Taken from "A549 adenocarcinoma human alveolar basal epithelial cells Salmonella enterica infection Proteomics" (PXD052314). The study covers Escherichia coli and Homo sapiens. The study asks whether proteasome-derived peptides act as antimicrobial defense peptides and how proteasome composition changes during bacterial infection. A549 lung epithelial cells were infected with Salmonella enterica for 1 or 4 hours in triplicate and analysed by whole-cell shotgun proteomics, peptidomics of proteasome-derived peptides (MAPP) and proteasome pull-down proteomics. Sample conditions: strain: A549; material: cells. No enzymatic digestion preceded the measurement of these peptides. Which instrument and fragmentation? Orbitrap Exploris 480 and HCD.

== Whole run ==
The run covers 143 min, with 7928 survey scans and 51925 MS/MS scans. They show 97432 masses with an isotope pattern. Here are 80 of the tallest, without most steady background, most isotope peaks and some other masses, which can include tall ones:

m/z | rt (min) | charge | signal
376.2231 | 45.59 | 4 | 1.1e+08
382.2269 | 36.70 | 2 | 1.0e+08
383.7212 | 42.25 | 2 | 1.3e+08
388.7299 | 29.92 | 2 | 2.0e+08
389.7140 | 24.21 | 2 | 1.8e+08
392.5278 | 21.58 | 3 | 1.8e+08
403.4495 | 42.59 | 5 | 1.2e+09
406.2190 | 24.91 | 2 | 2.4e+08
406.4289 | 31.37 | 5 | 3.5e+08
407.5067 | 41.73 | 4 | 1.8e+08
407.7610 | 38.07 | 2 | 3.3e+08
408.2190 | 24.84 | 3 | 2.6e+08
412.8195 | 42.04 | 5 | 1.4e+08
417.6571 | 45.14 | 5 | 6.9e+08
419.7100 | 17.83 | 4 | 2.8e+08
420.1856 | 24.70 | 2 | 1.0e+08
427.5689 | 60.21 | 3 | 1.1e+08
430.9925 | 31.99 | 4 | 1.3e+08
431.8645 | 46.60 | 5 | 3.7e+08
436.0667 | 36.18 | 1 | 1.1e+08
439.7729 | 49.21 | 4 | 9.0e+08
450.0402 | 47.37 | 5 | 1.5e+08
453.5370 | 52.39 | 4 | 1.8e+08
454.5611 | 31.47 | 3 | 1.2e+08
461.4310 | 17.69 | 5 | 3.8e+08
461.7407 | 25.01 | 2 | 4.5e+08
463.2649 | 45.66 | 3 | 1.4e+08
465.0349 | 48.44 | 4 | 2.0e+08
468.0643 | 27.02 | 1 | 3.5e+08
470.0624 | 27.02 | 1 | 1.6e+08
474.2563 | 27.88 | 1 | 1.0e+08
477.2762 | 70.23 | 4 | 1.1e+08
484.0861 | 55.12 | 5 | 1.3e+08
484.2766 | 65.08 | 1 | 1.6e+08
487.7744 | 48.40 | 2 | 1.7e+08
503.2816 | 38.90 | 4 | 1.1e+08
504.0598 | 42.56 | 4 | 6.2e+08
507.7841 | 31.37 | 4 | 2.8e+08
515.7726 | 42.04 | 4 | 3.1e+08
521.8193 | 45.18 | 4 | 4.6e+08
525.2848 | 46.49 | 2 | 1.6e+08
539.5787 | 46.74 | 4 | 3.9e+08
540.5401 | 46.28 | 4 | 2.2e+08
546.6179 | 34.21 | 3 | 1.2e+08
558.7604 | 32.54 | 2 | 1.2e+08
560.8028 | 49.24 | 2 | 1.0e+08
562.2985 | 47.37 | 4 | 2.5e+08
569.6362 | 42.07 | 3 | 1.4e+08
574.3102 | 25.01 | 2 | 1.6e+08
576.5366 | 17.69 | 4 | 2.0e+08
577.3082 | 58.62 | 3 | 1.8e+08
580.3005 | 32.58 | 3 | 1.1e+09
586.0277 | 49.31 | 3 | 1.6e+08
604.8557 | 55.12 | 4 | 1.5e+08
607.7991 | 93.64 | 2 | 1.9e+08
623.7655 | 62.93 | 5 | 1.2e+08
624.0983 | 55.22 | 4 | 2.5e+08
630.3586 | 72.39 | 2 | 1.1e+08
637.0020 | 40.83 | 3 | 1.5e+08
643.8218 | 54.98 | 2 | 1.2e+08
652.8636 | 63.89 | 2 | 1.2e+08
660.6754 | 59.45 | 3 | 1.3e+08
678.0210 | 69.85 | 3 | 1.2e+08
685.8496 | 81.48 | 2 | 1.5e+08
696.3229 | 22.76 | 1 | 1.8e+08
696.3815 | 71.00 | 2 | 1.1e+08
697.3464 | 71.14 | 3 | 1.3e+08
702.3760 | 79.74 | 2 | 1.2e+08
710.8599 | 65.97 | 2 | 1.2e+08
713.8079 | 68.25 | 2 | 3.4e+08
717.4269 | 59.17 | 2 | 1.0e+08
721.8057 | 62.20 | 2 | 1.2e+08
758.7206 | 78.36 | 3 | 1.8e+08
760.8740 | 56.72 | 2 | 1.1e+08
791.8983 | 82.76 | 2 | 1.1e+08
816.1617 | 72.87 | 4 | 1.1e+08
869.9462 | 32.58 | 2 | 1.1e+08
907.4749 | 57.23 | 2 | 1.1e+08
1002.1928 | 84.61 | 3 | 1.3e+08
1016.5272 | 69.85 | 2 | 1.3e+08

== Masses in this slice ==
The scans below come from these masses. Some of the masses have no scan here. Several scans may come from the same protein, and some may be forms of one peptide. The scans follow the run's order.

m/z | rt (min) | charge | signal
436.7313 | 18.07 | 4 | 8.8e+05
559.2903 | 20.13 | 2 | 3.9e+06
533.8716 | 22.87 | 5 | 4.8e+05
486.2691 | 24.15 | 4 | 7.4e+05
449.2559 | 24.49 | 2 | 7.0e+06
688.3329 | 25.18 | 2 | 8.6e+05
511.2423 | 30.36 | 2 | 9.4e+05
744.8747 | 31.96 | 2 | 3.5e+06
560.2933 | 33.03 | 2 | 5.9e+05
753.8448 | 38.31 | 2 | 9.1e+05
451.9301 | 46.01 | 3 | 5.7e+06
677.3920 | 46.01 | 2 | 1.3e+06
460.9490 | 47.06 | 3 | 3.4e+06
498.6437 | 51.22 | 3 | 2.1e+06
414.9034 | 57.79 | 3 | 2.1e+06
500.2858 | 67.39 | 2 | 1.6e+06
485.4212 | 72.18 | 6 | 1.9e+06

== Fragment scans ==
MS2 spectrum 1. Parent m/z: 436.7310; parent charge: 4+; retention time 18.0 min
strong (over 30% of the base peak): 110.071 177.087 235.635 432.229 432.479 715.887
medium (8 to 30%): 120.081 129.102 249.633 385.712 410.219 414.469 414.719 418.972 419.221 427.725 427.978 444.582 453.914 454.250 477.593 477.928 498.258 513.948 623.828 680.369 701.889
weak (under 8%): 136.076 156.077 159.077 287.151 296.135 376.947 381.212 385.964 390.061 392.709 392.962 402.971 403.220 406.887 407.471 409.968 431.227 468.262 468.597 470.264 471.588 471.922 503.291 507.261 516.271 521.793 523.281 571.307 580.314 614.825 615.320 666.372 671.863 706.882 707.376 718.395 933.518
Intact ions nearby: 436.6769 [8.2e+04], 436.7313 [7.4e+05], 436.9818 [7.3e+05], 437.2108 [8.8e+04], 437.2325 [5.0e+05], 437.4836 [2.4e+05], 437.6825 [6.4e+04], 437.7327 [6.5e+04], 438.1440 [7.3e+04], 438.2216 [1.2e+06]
Candidates, best first:
1. FRGHSKTREFLAHSA [99%]
Fragment matches:
177.09 → y2
516.27 → y9²⁺
580.31 → y10²⁺
498.26 → b4
249.63 → b4²⁺
623.83 → b10²⁺
680.37 → b11²⁺
453.91 → b11³⁺
715.89 → b12²⁺
477.59 → b12³⁺
523.28 → b13³⁺
159.08 → y2-H2O
296.14 → y3-H2O
507.26 → y9-H2O²⁺
571.31 → y10-H2O²⁺
287.15 → b2-NH3
614.83 → b10-H2O²⁺
706.88 → b12-H2O²⁺
707.38 → b12-NH3²⁺
470.26 → a4
432.23 → parent-H2O⁴⁺
432.48 → parent-NH3⁴⁺
110.07 → imm H
120.08 → imm F
454.25 → b11³⁺+i
477.93 → b12³⁺+i

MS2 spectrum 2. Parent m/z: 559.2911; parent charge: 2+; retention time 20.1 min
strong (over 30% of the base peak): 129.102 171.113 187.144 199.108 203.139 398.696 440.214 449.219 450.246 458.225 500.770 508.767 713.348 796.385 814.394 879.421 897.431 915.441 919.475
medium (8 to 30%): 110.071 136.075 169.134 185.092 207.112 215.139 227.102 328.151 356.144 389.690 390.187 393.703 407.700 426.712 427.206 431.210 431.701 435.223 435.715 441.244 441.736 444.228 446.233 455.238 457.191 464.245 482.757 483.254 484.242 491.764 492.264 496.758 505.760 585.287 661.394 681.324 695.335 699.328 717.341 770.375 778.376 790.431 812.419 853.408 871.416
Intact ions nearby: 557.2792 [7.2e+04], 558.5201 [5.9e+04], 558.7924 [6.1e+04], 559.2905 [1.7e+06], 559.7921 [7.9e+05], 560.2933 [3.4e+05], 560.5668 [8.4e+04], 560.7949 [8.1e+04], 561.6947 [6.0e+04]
Candidates, best first:
1. TPEEKQTTIA [99%]
Fragment matches:
203.14 → y2
661.39 → y6
790.43 → y7
919.48 → y8
508.77 → y9²⁺
199.11 → b2
328.15 → b3
457.19 → b4
585.29 → b5
713.35 → b6
814.39 → b7
407.70 → b7²⁺
915.44 → b8
458.23 → b8²⁺
695.34 → b6-H2O
796.39 → b7-H2O
398.70 → b7-H2O²⁺
897.43 → b8-H2O
449.22 → b8-H2O²⁺
505.76 → b9-H2O²⁺
171.11 → a2
187.14 → TI-CO internal
215.14 → TI internal
227.10 → PE internal
356.14 → PEE internal
484.24 → PEEK internal

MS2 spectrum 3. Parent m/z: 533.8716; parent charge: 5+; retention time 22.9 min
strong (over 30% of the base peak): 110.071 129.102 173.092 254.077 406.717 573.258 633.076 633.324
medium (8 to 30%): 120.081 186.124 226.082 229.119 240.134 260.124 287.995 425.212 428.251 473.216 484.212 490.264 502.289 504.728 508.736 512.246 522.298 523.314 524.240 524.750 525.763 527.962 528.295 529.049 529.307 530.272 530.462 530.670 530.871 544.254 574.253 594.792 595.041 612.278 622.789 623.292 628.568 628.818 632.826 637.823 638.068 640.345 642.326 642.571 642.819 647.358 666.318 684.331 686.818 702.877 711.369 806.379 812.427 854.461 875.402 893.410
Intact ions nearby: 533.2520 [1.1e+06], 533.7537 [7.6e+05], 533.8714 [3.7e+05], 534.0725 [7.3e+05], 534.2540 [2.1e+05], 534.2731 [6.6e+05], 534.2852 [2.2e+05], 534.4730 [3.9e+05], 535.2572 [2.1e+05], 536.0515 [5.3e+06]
Candidates, best first:
1. HPDRHSGASAEVQKEEEKKFKEV [90%]
Fragment matches:
522.30 → y4
647.36 → y10²⁺
473.22 → b9²⁺
508.74 → b10²⁺
573.26 → b11²⁺
622.79 → b12²⁺
686.82 → b13²⁺
229.12 → y2-H2O
702.88 → y11-NH3²⁺
806.38 → b15-H2O²⁺
530.27 → parent-H2O⁵⁺
530.46 → parent-NH3⁵⁺
110.07 → imm H
120.08 → imm F
623.29 → b12²⁺+i

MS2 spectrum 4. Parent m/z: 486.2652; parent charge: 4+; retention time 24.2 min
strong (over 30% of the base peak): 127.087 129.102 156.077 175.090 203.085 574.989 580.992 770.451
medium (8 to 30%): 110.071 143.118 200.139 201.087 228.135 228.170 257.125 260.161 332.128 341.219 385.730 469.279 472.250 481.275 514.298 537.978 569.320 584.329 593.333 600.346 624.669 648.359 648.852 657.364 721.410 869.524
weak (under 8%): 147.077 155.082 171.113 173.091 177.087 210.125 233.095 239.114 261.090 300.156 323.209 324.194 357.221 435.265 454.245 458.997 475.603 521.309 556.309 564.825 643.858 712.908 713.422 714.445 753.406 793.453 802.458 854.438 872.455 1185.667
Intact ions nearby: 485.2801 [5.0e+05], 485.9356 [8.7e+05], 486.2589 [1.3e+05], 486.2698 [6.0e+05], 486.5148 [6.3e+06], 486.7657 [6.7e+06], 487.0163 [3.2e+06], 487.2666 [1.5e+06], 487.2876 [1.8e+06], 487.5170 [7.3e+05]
Candidates, best first: no peptide assigned

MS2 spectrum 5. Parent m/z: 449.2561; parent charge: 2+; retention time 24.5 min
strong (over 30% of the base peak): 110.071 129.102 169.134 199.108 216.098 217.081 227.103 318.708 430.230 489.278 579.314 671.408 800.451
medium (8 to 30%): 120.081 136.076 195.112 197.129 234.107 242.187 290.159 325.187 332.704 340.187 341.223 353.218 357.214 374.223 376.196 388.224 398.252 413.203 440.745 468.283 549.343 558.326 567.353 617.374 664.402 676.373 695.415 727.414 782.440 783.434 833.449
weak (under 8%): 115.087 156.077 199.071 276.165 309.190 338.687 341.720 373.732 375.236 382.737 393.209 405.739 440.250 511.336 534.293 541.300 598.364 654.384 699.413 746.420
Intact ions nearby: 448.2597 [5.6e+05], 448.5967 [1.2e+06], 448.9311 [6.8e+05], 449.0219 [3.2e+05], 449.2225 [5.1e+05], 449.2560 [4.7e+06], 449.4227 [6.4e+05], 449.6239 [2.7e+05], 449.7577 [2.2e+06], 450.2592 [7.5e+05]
Candidates, best first:
1. PELKPVQS [99%]
Fragment matches:
234.11 → y2
430.23 → y4
558.33 → y5
671.41 → y6
800.45 → y7
227.10 → b2
340.19 → b3
468.28 → b4
664.40 → b6
332.70 → b6²⁺
216.10 → y2-H2O
217.08 → y2-NH3
413.20 → y4-NH3
541.30 → y5-NH3
654.38 → y6-NH3
782.44 → y7-H2O
388.22 → b7-NH3²⁺
199.11 → a2
440.25 → parent-H2O²⁺
440.75 → parent-NH3²⁺
169.13 → PV-CO internal
197.13 → PV internal
242.19 → LK internal
325.19 → PVQ internal

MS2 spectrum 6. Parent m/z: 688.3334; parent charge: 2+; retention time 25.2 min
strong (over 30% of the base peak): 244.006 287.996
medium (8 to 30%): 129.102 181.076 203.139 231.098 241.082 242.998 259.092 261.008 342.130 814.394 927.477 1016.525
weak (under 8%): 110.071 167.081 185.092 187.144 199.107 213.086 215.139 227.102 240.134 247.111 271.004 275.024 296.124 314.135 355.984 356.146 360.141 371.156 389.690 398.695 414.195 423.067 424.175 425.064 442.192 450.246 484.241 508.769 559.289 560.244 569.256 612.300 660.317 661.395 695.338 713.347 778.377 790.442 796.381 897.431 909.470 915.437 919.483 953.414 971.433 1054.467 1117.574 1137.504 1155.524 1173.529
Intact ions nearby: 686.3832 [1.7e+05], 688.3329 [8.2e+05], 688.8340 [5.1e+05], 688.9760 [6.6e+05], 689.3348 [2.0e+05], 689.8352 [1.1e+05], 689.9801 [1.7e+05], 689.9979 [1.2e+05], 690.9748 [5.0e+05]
Compared with scan 2, this peptide measures about 258.08 Da heavier. The peaks in common include scan 2's y2, y6, y8 and y9²⁺. Moved by the same mass: that scan's b6 to 971.43 (b8 here), b8 to 1173.53 (b10 here).
Candidates, best first:
1. EETPEEKQTTIA [99%]
Fragment matches:
203.14 → y2
661.40 → y6
919.48 → y8
1016.53 → y9
508.77 → y9²⁺
1117.57 → y10
559.29 → y10²⁺
259.09 → b2
360.14 → b3
971.43 → b8
1173.53 → b10
241.08 → b2-H2O
342.13 → b3-H2O
953.41 → b8-H2O
1054.47 → b9-H2O
1155.52 → b10-H2O
231.10 → a2
356.15 → PEE internal
484.24 → PEEK internal
612.30 → PEEKQ internal
713.35 → PEEKQT internal

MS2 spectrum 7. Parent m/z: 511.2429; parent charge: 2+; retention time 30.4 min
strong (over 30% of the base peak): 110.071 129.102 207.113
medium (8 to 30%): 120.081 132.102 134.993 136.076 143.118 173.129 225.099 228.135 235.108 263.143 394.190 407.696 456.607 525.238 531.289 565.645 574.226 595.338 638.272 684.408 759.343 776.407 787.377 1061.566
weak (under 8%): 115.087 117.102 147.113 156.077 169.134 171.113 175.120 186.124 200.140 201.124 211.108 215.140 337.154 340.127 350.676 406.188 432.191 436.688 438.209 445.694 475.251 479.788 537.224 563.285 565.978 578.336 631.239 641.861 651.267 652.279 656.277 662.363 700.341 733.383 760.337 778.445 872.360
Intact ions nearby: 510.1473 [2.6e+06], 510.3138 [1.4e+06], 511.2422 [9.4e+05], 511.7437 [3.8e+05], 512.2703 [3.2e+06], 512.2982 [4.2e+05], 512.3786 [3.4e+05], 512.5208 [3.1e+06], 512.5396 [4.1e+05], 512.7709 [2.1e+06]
Candidates, best first:
1. SFSHDGKML [99%]
Fragment matches:
132.10 → y1
263.14 → y2
563.29 → y5
700.34 → y6
350.68 → y6²⁺
787.38 → y7
394.19 → y7²⁺
235.11 → b2
574.23 → b5
759.34 → b7
445.69 → b8²⁺
436.69 → b8-H2O²⁺
207.11 → a2
340.13 → SHD internal
432.19 → DGKM internal
438.21 → HDGK internal
110.07 → imm H
120.08 → imm F

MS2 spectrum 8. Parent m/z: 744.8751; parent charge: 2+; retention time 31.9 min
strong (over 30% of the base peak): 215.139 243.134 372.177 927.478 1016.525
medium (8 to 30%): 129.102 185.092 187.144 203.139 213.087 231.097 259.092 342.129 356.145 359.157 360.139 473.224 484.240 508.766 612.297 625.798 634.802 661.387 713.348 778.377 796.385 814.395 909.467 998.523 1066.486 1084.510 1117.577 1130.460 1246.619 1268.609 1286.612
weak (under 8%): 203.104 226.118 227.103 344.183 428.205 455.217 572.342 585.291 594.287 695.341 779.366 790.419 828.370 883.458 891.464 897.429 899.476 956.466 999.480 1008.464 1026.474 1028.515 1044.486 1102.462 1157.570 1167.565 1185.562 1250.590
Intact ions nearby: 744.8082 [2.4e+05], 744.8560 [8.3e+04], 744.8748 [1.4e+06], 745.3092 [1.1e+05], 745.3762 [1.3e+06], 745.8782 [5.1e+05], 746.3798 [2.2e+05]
Compared with scan 6, the neutral mass is about 113.08 Da heavier. The peaks in common include that scan's y2, y6, y9, y9²⁺ and y10. Moved by the same mass: that scan's b2 to 372.18 (b3 here), b3 to 473.22 (b4 here), b8 to 1084.51 (b9 here), b10 to 1286.61 (b11 here).
Candidates, best first:
1. LEETPEEKQTTIA [99%]
Fragment matches:
203.14 → y2
661.39 → y6
1016.53 → y9
508.77 → y9²⁺
1117.58 → y10
1246.62 → y11
243.13 → b2
372.18 → b3
473.22 → b4
828.37 → b7
956.47 → b8
1084.51 → b9
1185.56 → b10
1286.61 → b11
998.52 → y9-H2O
455.22 → b4-H2O
1268.61 → b11-H2O
634.80 → b11-H2O²⁺
215.14 → a2
344.18 → a3
1157.57 → a10
185.09 → TT-H2O internal
203.10 → TT internal
213.09 → ET-H2O internal
227.10 → PE internal
231.10 → ET internal
259.09 → EE internal
342.13 → EET-H2O internal
356.15 → PEE internal
360.14 → EET internal
484.24 → PEEK internal
612.30 → PEEKQ internal
713.35 → PEEKQT internal

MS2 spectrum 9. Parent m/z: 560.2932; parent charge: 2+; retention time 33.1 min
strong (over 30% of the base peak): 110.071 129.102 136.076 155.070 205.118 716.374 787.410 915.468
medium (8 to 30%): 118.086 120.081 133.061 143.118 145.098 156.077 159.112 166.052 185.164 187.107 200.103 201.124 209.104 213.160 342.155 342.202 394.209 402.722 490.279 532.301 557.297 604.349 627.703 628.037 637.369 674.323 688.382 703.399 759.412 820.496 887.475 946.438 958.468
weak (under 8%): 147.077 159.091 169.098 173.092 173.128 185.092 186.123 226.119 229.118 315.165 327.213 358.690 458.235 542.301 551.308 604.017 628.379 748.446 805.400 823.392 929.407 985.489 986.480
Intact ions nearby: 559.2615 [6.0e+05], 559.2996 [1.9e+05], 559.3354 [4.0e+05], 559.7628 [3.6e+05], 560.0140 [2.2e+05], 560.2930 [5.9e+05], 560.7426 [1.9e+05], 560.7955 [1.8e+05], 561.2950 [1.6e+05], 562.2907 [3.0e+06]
Candidates, best first:
1. LGRYPEAQSV [99%]
Fragment matches:
118.09 → y1
205.12 → y2
327.21 → b3
490.28 → b4
716.37 → b6
358.69 → b6²⁺
787.41 → b7
394.21 → b7²⁺
915.47 → b8
458.24 → b8²⁺
187.11 → y2-H2O
315.17 → y3-H2O
143.12 → a2
688.38 → a6
759.41 → a7
887.48 → a8
136.08 → imm Y

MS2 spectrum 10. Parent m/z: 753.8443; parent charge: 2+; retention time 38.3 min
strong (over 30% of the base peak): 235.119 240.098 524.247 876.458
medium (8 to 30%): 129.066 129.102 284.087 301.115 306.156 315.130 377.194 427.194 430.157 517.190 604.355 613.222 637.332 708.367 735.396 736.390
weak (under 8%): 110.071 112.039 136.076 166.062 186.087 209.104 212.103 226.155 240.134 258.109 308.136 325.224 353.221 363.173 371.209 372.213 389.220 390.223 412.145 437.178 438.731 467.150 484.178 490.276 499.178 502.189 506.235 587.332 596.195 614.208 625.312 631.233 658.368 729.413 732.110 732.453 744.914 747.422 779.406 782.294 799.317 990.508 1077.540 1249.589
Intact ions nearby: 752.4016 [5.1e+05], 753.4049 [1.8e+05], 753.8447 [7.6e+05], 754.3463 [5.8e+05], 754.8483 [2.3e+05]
Candidates, best first:
1. (ac)-SQGDSNPAAIPHAAE [99%]
Fragment matches:
427.19 → y4
524.25 → y5
637.33 → y6
708.37 → y7
779.41 → y8
876.46 → y9
438.73 → y9²⁺
990.51 → y10
1077.54 → y11
1249.59 → y13
258.11 → b2
315.13 → b3
430.16 → b4
517.19 → b5
631.23 → b6
799.32 → b8
506.24 → y5-H2O
240.10 → b2-H2O
412.15 → b4-H2O
499.18 → b5-H2O
613.22 → b6-H2O
614.21 → b6-NH3
782.29 → b8-NH3
186.09 → QG internal
209.10 → HA internal
212.10 → NP internal
235.12 → PH internal
240.13 → PAA internal
301.12 → QGD internal
306.16 → PHA internal
353.22 → PAAI internal
377.19 → PHAA internal
587.33 → PAAIPH internal
110.07 → imm H

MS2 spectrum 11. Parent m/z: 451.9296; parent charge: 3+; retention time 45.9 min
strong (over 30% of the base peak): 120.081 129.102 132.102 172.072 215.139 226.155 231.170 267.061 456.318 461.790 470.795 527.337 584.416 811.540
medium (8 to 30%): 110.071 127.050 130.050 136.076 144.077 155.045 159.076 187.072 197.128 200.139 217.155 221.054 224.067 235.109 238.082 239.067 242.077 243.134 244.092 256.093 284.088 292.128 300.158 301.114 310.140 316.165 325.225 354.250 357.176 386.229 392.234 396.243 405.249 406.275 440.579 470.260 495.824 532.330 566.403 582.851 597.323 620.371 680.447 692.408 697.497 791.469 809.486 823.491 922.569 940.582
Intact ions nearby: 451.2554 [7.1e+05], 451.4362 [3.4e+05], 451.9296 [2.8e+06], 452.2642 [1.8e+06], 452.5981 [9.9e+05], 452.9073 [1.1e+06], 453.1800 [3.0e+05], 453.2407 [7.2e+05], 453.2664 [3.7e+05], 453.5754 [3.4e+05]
Candidates, best first:
1. NGELENIKPKVI [99%]
Fragment matches:
132.10 → y1
231.17 → y2
456.32 → y4
584.42 → y5
697.50 → y6
811.54 → y7
406.28 → y7²⁺
940.58 → y8
470.80 → y8²⁺
527.34 → y9²⁺
620.37 → y11²⁺
172.07 → b2
301.11 → b3
922.57 → y8-H2O
461.79 → y8-H2O²⁺
582.85 → y10-H2O²⁺
155.05 → b2-NH3
284.09 → b3-NH3
144.08 → a2
159.08 → GE-CO internal
187.07 → GE internal
215.14 → EL-CO internal
226.16 → KP internal
243.13 → EL internal
244.09 → EN internal
300.16 → GEL internal
325.23 → PKV internal
354.25 → KPK internal
357.18 → LEN internal
470.26 → LENI internal

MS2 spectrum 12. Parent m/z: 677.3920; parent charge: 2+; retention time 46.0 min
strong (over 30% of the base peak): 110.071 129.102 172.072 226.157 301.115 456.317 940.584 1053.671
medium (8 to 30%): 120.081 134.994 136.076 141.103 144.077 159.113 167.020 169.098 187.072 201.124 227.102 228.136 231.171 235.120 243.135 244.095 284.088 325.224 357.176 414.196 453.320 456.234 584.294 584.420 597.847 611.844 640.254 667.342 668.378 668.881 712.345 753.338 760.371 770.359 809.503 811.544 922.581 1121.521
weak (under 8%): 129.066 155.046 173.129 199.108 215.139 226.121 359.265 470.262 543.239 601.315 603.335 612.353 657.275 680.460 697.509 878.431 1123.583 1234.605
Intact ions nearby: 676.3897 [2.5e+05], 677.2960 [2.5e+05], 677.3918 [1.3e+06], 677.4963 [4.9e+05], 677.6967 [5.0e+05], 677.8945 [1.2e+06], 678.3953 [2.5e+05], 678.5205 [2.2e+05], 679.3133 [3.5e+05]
Same neutral mass as scan 11, in a different charge state and at about the same time. The peaks in common include scan 11's b2, b3, y2, y4, y5, y6, y7 and y8.
Candidates, best first:
1. NGELENIKPKVI [99%]
Fragment matches:
231.17 → y2
359.27 → y3
456.32 → y4
584.42 → y5
697.51 → y6
811.54 → y7
940.58 → y8
1053.67 → y9
172.07 → b2
301.12 → b3
414.20 → b4
543.24 → b5
657.28 → b6
770.36 → b7
611.84 → b11²⁺
680.46 → y6-NH3
922.58 → y8-H2O
155.05 → b2-NH3
284.09 → b3-NH3
640.25 → b6-NH3
753.34 → b7-NH3
603.34 → b11-NH3²⁺
144.08 → a2
668.38 → parent-H2O²⁺
668.88 → parent-NH3²⁺
187.07 → GE internal
215.14 → EL-CO internal
226.16 → KP internal
228.14 → NI internal
243.14 → EL internal
244.10 → EN internal
325.22 → PKV internal
357.18 → LEN internal
453.32 → KPKV internal
470.26 → LENI internal

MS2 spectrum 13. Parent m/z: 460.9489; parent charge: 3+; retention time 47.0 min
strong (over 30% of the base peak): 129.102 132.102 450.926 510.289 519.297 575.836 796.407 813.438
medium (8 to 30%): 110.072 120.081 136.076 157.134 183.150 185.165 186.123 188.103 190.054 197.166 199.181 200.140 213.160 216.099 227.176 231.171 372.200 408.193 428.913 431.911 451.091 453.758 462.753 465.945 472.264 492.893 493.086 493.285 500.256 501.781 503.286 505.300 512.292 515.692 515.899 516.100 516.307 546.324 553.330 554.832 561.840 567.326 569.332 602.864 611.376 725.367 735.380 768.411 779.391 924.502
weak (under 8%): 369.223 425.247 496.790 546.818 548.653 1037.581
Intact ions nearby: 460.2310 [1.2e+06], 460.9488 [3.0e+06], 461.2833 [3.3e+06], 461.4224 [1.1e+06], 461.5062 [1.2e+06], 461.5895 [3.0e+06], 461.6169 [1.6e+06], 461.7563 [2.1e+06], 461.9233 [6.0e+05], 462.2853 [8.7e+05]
Candidates, best first:
1. NTRQPQAKIIVL [99%]
Fragment matches:
132.10 → y1
231.17 → y2
216.10 → b2
372.20 → b3
500.26 → b4
725.37 → b6
796.41 → b7
924.50 → b8
462.75 → b8²⁺
1037.58 → b9
519.30 → b9²⁺
575.84 → b10²⁺
213.16 → y2-H2O
779.39 → b7-NH3
510.29 → b9-H2O²⁺
567.33 → b10-NH3²⁺
188.10 → a2
472.26 → a4
768.41 → a7
199.18 → II-CO internal
200.14 → AK internal
227.18 → II internal

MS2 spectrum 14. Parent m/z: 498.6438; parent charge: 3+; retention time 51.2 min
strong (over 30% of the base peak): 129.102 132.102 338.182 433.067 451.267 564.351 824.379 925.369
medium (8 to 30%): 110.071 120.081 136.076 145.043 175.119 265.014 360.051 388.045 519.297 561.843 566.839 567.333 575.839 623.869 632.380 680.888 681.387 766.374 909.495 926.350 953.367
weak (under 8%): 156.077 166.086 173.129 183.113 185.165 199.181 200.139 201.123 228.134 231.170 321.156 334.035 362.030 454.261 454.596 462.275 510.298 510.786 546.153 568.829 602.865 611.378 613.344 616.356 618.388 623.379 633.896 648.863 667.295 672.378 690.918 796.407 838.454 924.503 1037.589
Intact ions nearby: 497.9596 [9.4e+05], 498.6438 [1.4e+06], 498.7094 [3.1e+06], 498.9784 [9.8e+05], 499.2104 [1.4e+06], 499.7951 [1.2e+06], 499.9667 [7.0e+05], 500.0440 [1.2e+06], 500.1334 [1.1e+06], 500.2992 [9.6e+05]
Against scan 13, the neutral mass is about 113.08 Da heavier. Recurring here: that scan's y1 and y2. Shifted by that mass, divided by the ion's charge: scan 13's b4 to 613.34 (b5 here), b6 to 838.45 (b7 here), b7 to 909.50 (b8 here), b8 to 1037.59 (b9 here), b8²⁺ to 519.30 (b9²⁺ here).
Candidates, best first:
1. INTRQPQAKIIVL [99%]
Fragment matches:
132.10 → y1
231.17 → y2
633.90 → y11²⁺
690.92 → y12²⁺
228.13 → b2
613.34 → b5
838.45 → b7
909.50 → b8
1037.59 → b9
519.30 → b9²⁺
575.84 → b10²⁺
632.38 → b11²⁺
510.79 → b9-NH3²⁺
566.84 → b10-H2O²⁺
567.33 → b10-NH3²⁺
623.38 → b11-H2O²⁺
623.87 → b11-NH3²⁺
200.14 → a2

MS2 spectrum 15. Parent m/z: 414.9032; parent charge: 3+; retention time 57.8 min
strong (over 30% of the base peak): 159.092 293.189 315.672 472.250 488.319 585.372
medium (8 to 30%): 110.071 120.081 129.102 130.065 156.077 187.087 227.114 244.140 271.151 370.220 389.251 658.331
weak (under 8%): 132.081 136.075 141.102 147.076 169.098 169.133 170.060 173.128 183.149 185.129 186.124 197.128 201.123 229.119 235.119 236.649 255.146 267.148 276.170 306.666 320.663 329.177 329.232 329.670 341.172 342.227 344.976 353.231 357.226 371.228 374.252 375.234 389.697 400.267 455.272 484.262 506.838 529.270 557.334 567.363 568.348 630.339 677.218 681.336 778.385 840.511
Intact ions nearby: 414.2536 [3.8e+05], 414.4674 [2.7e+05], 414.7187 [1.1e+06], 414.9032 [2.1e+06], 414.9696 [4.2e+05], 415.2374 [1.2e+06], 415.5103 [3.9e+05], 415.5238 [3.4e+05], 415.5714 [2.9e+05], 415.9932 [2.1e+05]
Candidates, best first:
1. SRLDWPVRTL [99%]
Fragment matches:
389.25 → y3
488.32 → y4
585.37 → y5
293.19 → y5²⁺
244.14 → b2
357.23 → b3
472.25 → b4
658.33 → b5
329.67 → b5²⁺
186.12 → y3-H2O²⁺
567.36 → y5-H2O
568.35 → y5-NH3
227.11 → b2-NH3
320.66 → b5-H2O²⁺
329.23 → a3
630.34 → a5
169.13 → PV-CO internal
197.13 → PV internal
201.12 → LD-CO internal
229.12 → LD internal
353.23 → PVR internal
159.09 → imm W

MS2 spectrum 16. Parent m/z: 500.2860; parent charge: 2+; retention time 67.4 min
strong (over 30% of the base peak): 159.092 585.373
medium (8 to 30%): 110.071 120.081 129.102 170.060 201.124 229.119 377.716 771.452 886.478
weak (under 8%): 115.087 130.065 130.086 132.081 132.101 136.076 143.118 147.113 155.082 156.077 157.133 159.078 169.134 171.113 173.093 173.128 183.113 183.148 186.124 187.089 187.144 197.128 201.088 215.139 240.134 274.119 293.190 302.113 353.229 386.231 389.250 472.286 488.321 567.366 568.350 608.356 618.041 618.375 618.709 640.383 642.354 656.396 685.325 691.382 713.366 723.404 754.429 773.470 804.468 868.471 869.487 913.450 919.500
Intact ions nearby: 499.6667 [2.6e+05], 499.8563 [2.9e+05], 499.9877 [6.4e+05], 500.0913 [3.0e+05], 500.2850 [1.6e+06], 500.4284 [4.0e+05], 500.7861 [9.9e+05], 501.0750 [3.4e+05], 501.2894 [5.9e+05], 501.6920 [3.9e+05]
Compared with scan 15, the neutral mass is about 243.13 Da lighter. Recurring here: scan 15's y3, y4, y5 and y5²⁺. Moved by the same mass: that scan's b4 to 229.12 (b2 here).
Candidates, best first:
1. LDWPVRTL [99%]
Fragment matches:
132.10 → y1
389.25 → y3
488.32 → y4
585.37 → y5
293.19 → y5²⁺
771.45 → y6
386.23 → y6²⁺
886.48 → y7
229.12 → b2
868.47 → b7
215.14 → y2-H2O
567.37 → y5-H2O
568.35 → y5-NH3
754.43 → y6-NH3
377.72 → y6-NH3²⁺
201.12 → a2
169.13 → PV-CO internal
197.13 → PV internal
274.12 → DW-CO internal
302.11 → DW internal
353.23 → PVR internal
159.09 → imm W

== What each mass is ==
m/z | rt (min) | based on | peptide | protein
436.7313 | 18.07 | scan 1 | FRGHSKTREFLAHSA | THOC3
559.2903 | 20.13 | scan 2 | TPEEKQTTIA | PAFAH1B2
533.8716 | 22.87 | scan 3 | HPDRHSGASAEVQKEEEKKFKEV | DNAJC7
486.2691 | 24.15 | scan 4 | unlabelled | -
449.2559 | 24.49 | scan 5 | PELKPVQS | THOC3
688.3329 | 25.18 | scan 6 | EETPEEKQTTIA | PAFAH1B2
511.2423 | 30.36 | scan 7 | SFSHDGKML | THOC3
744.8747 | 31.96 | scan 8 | LEETPEEKQTTIA | PAFAH1B2
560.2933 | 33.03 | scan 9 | LGRYPEAQSV | DNAJC7
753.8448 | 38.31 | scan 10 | (ac)-SQGDSNPAAIPHAAE | PAFAH1B2
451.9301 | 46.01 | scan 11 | NGELENIKPKVI | PAFAH1B2
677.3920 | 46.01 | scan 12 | NGELENIKPKVI | PAFAH1B2
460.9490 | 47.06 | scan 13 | NTRQPQAKIIVL | PAFAH1B2
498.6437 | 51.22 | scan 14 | INTRQPQAKIIVL | PAFAH1B2
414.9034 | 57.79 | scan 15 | SRLDWPVRTL | THOC3
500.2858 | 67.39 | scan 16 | LDWPVRTL | THOC3
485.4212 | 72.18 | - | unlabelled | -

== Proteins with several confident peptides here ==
- Scans 1, 5, 7, 15 and 16: 5 peptides of THO complex subunit 3 (THOC3, Q96J01). These scans cover residues 42-56, 212-219 and 263-281 of its 351 residues.
- Scans 2, 6, 8, 10, 11, 12, 13 and 14: 7 peptides of Platelet-activating factor acetylhydrolase IB subunit alpha2 (PAFAH1B2, P68402). These scans cover residues 2-16, 87-98, 125-137 and 217-229 of its 229 residues.
- Scans 3 and 9: 2 peptides of DnaJ homolog subfamily C member 7 (DNAJC7, Q99615). These scans cover residues 189-198 and 409-431 of its 494 residues.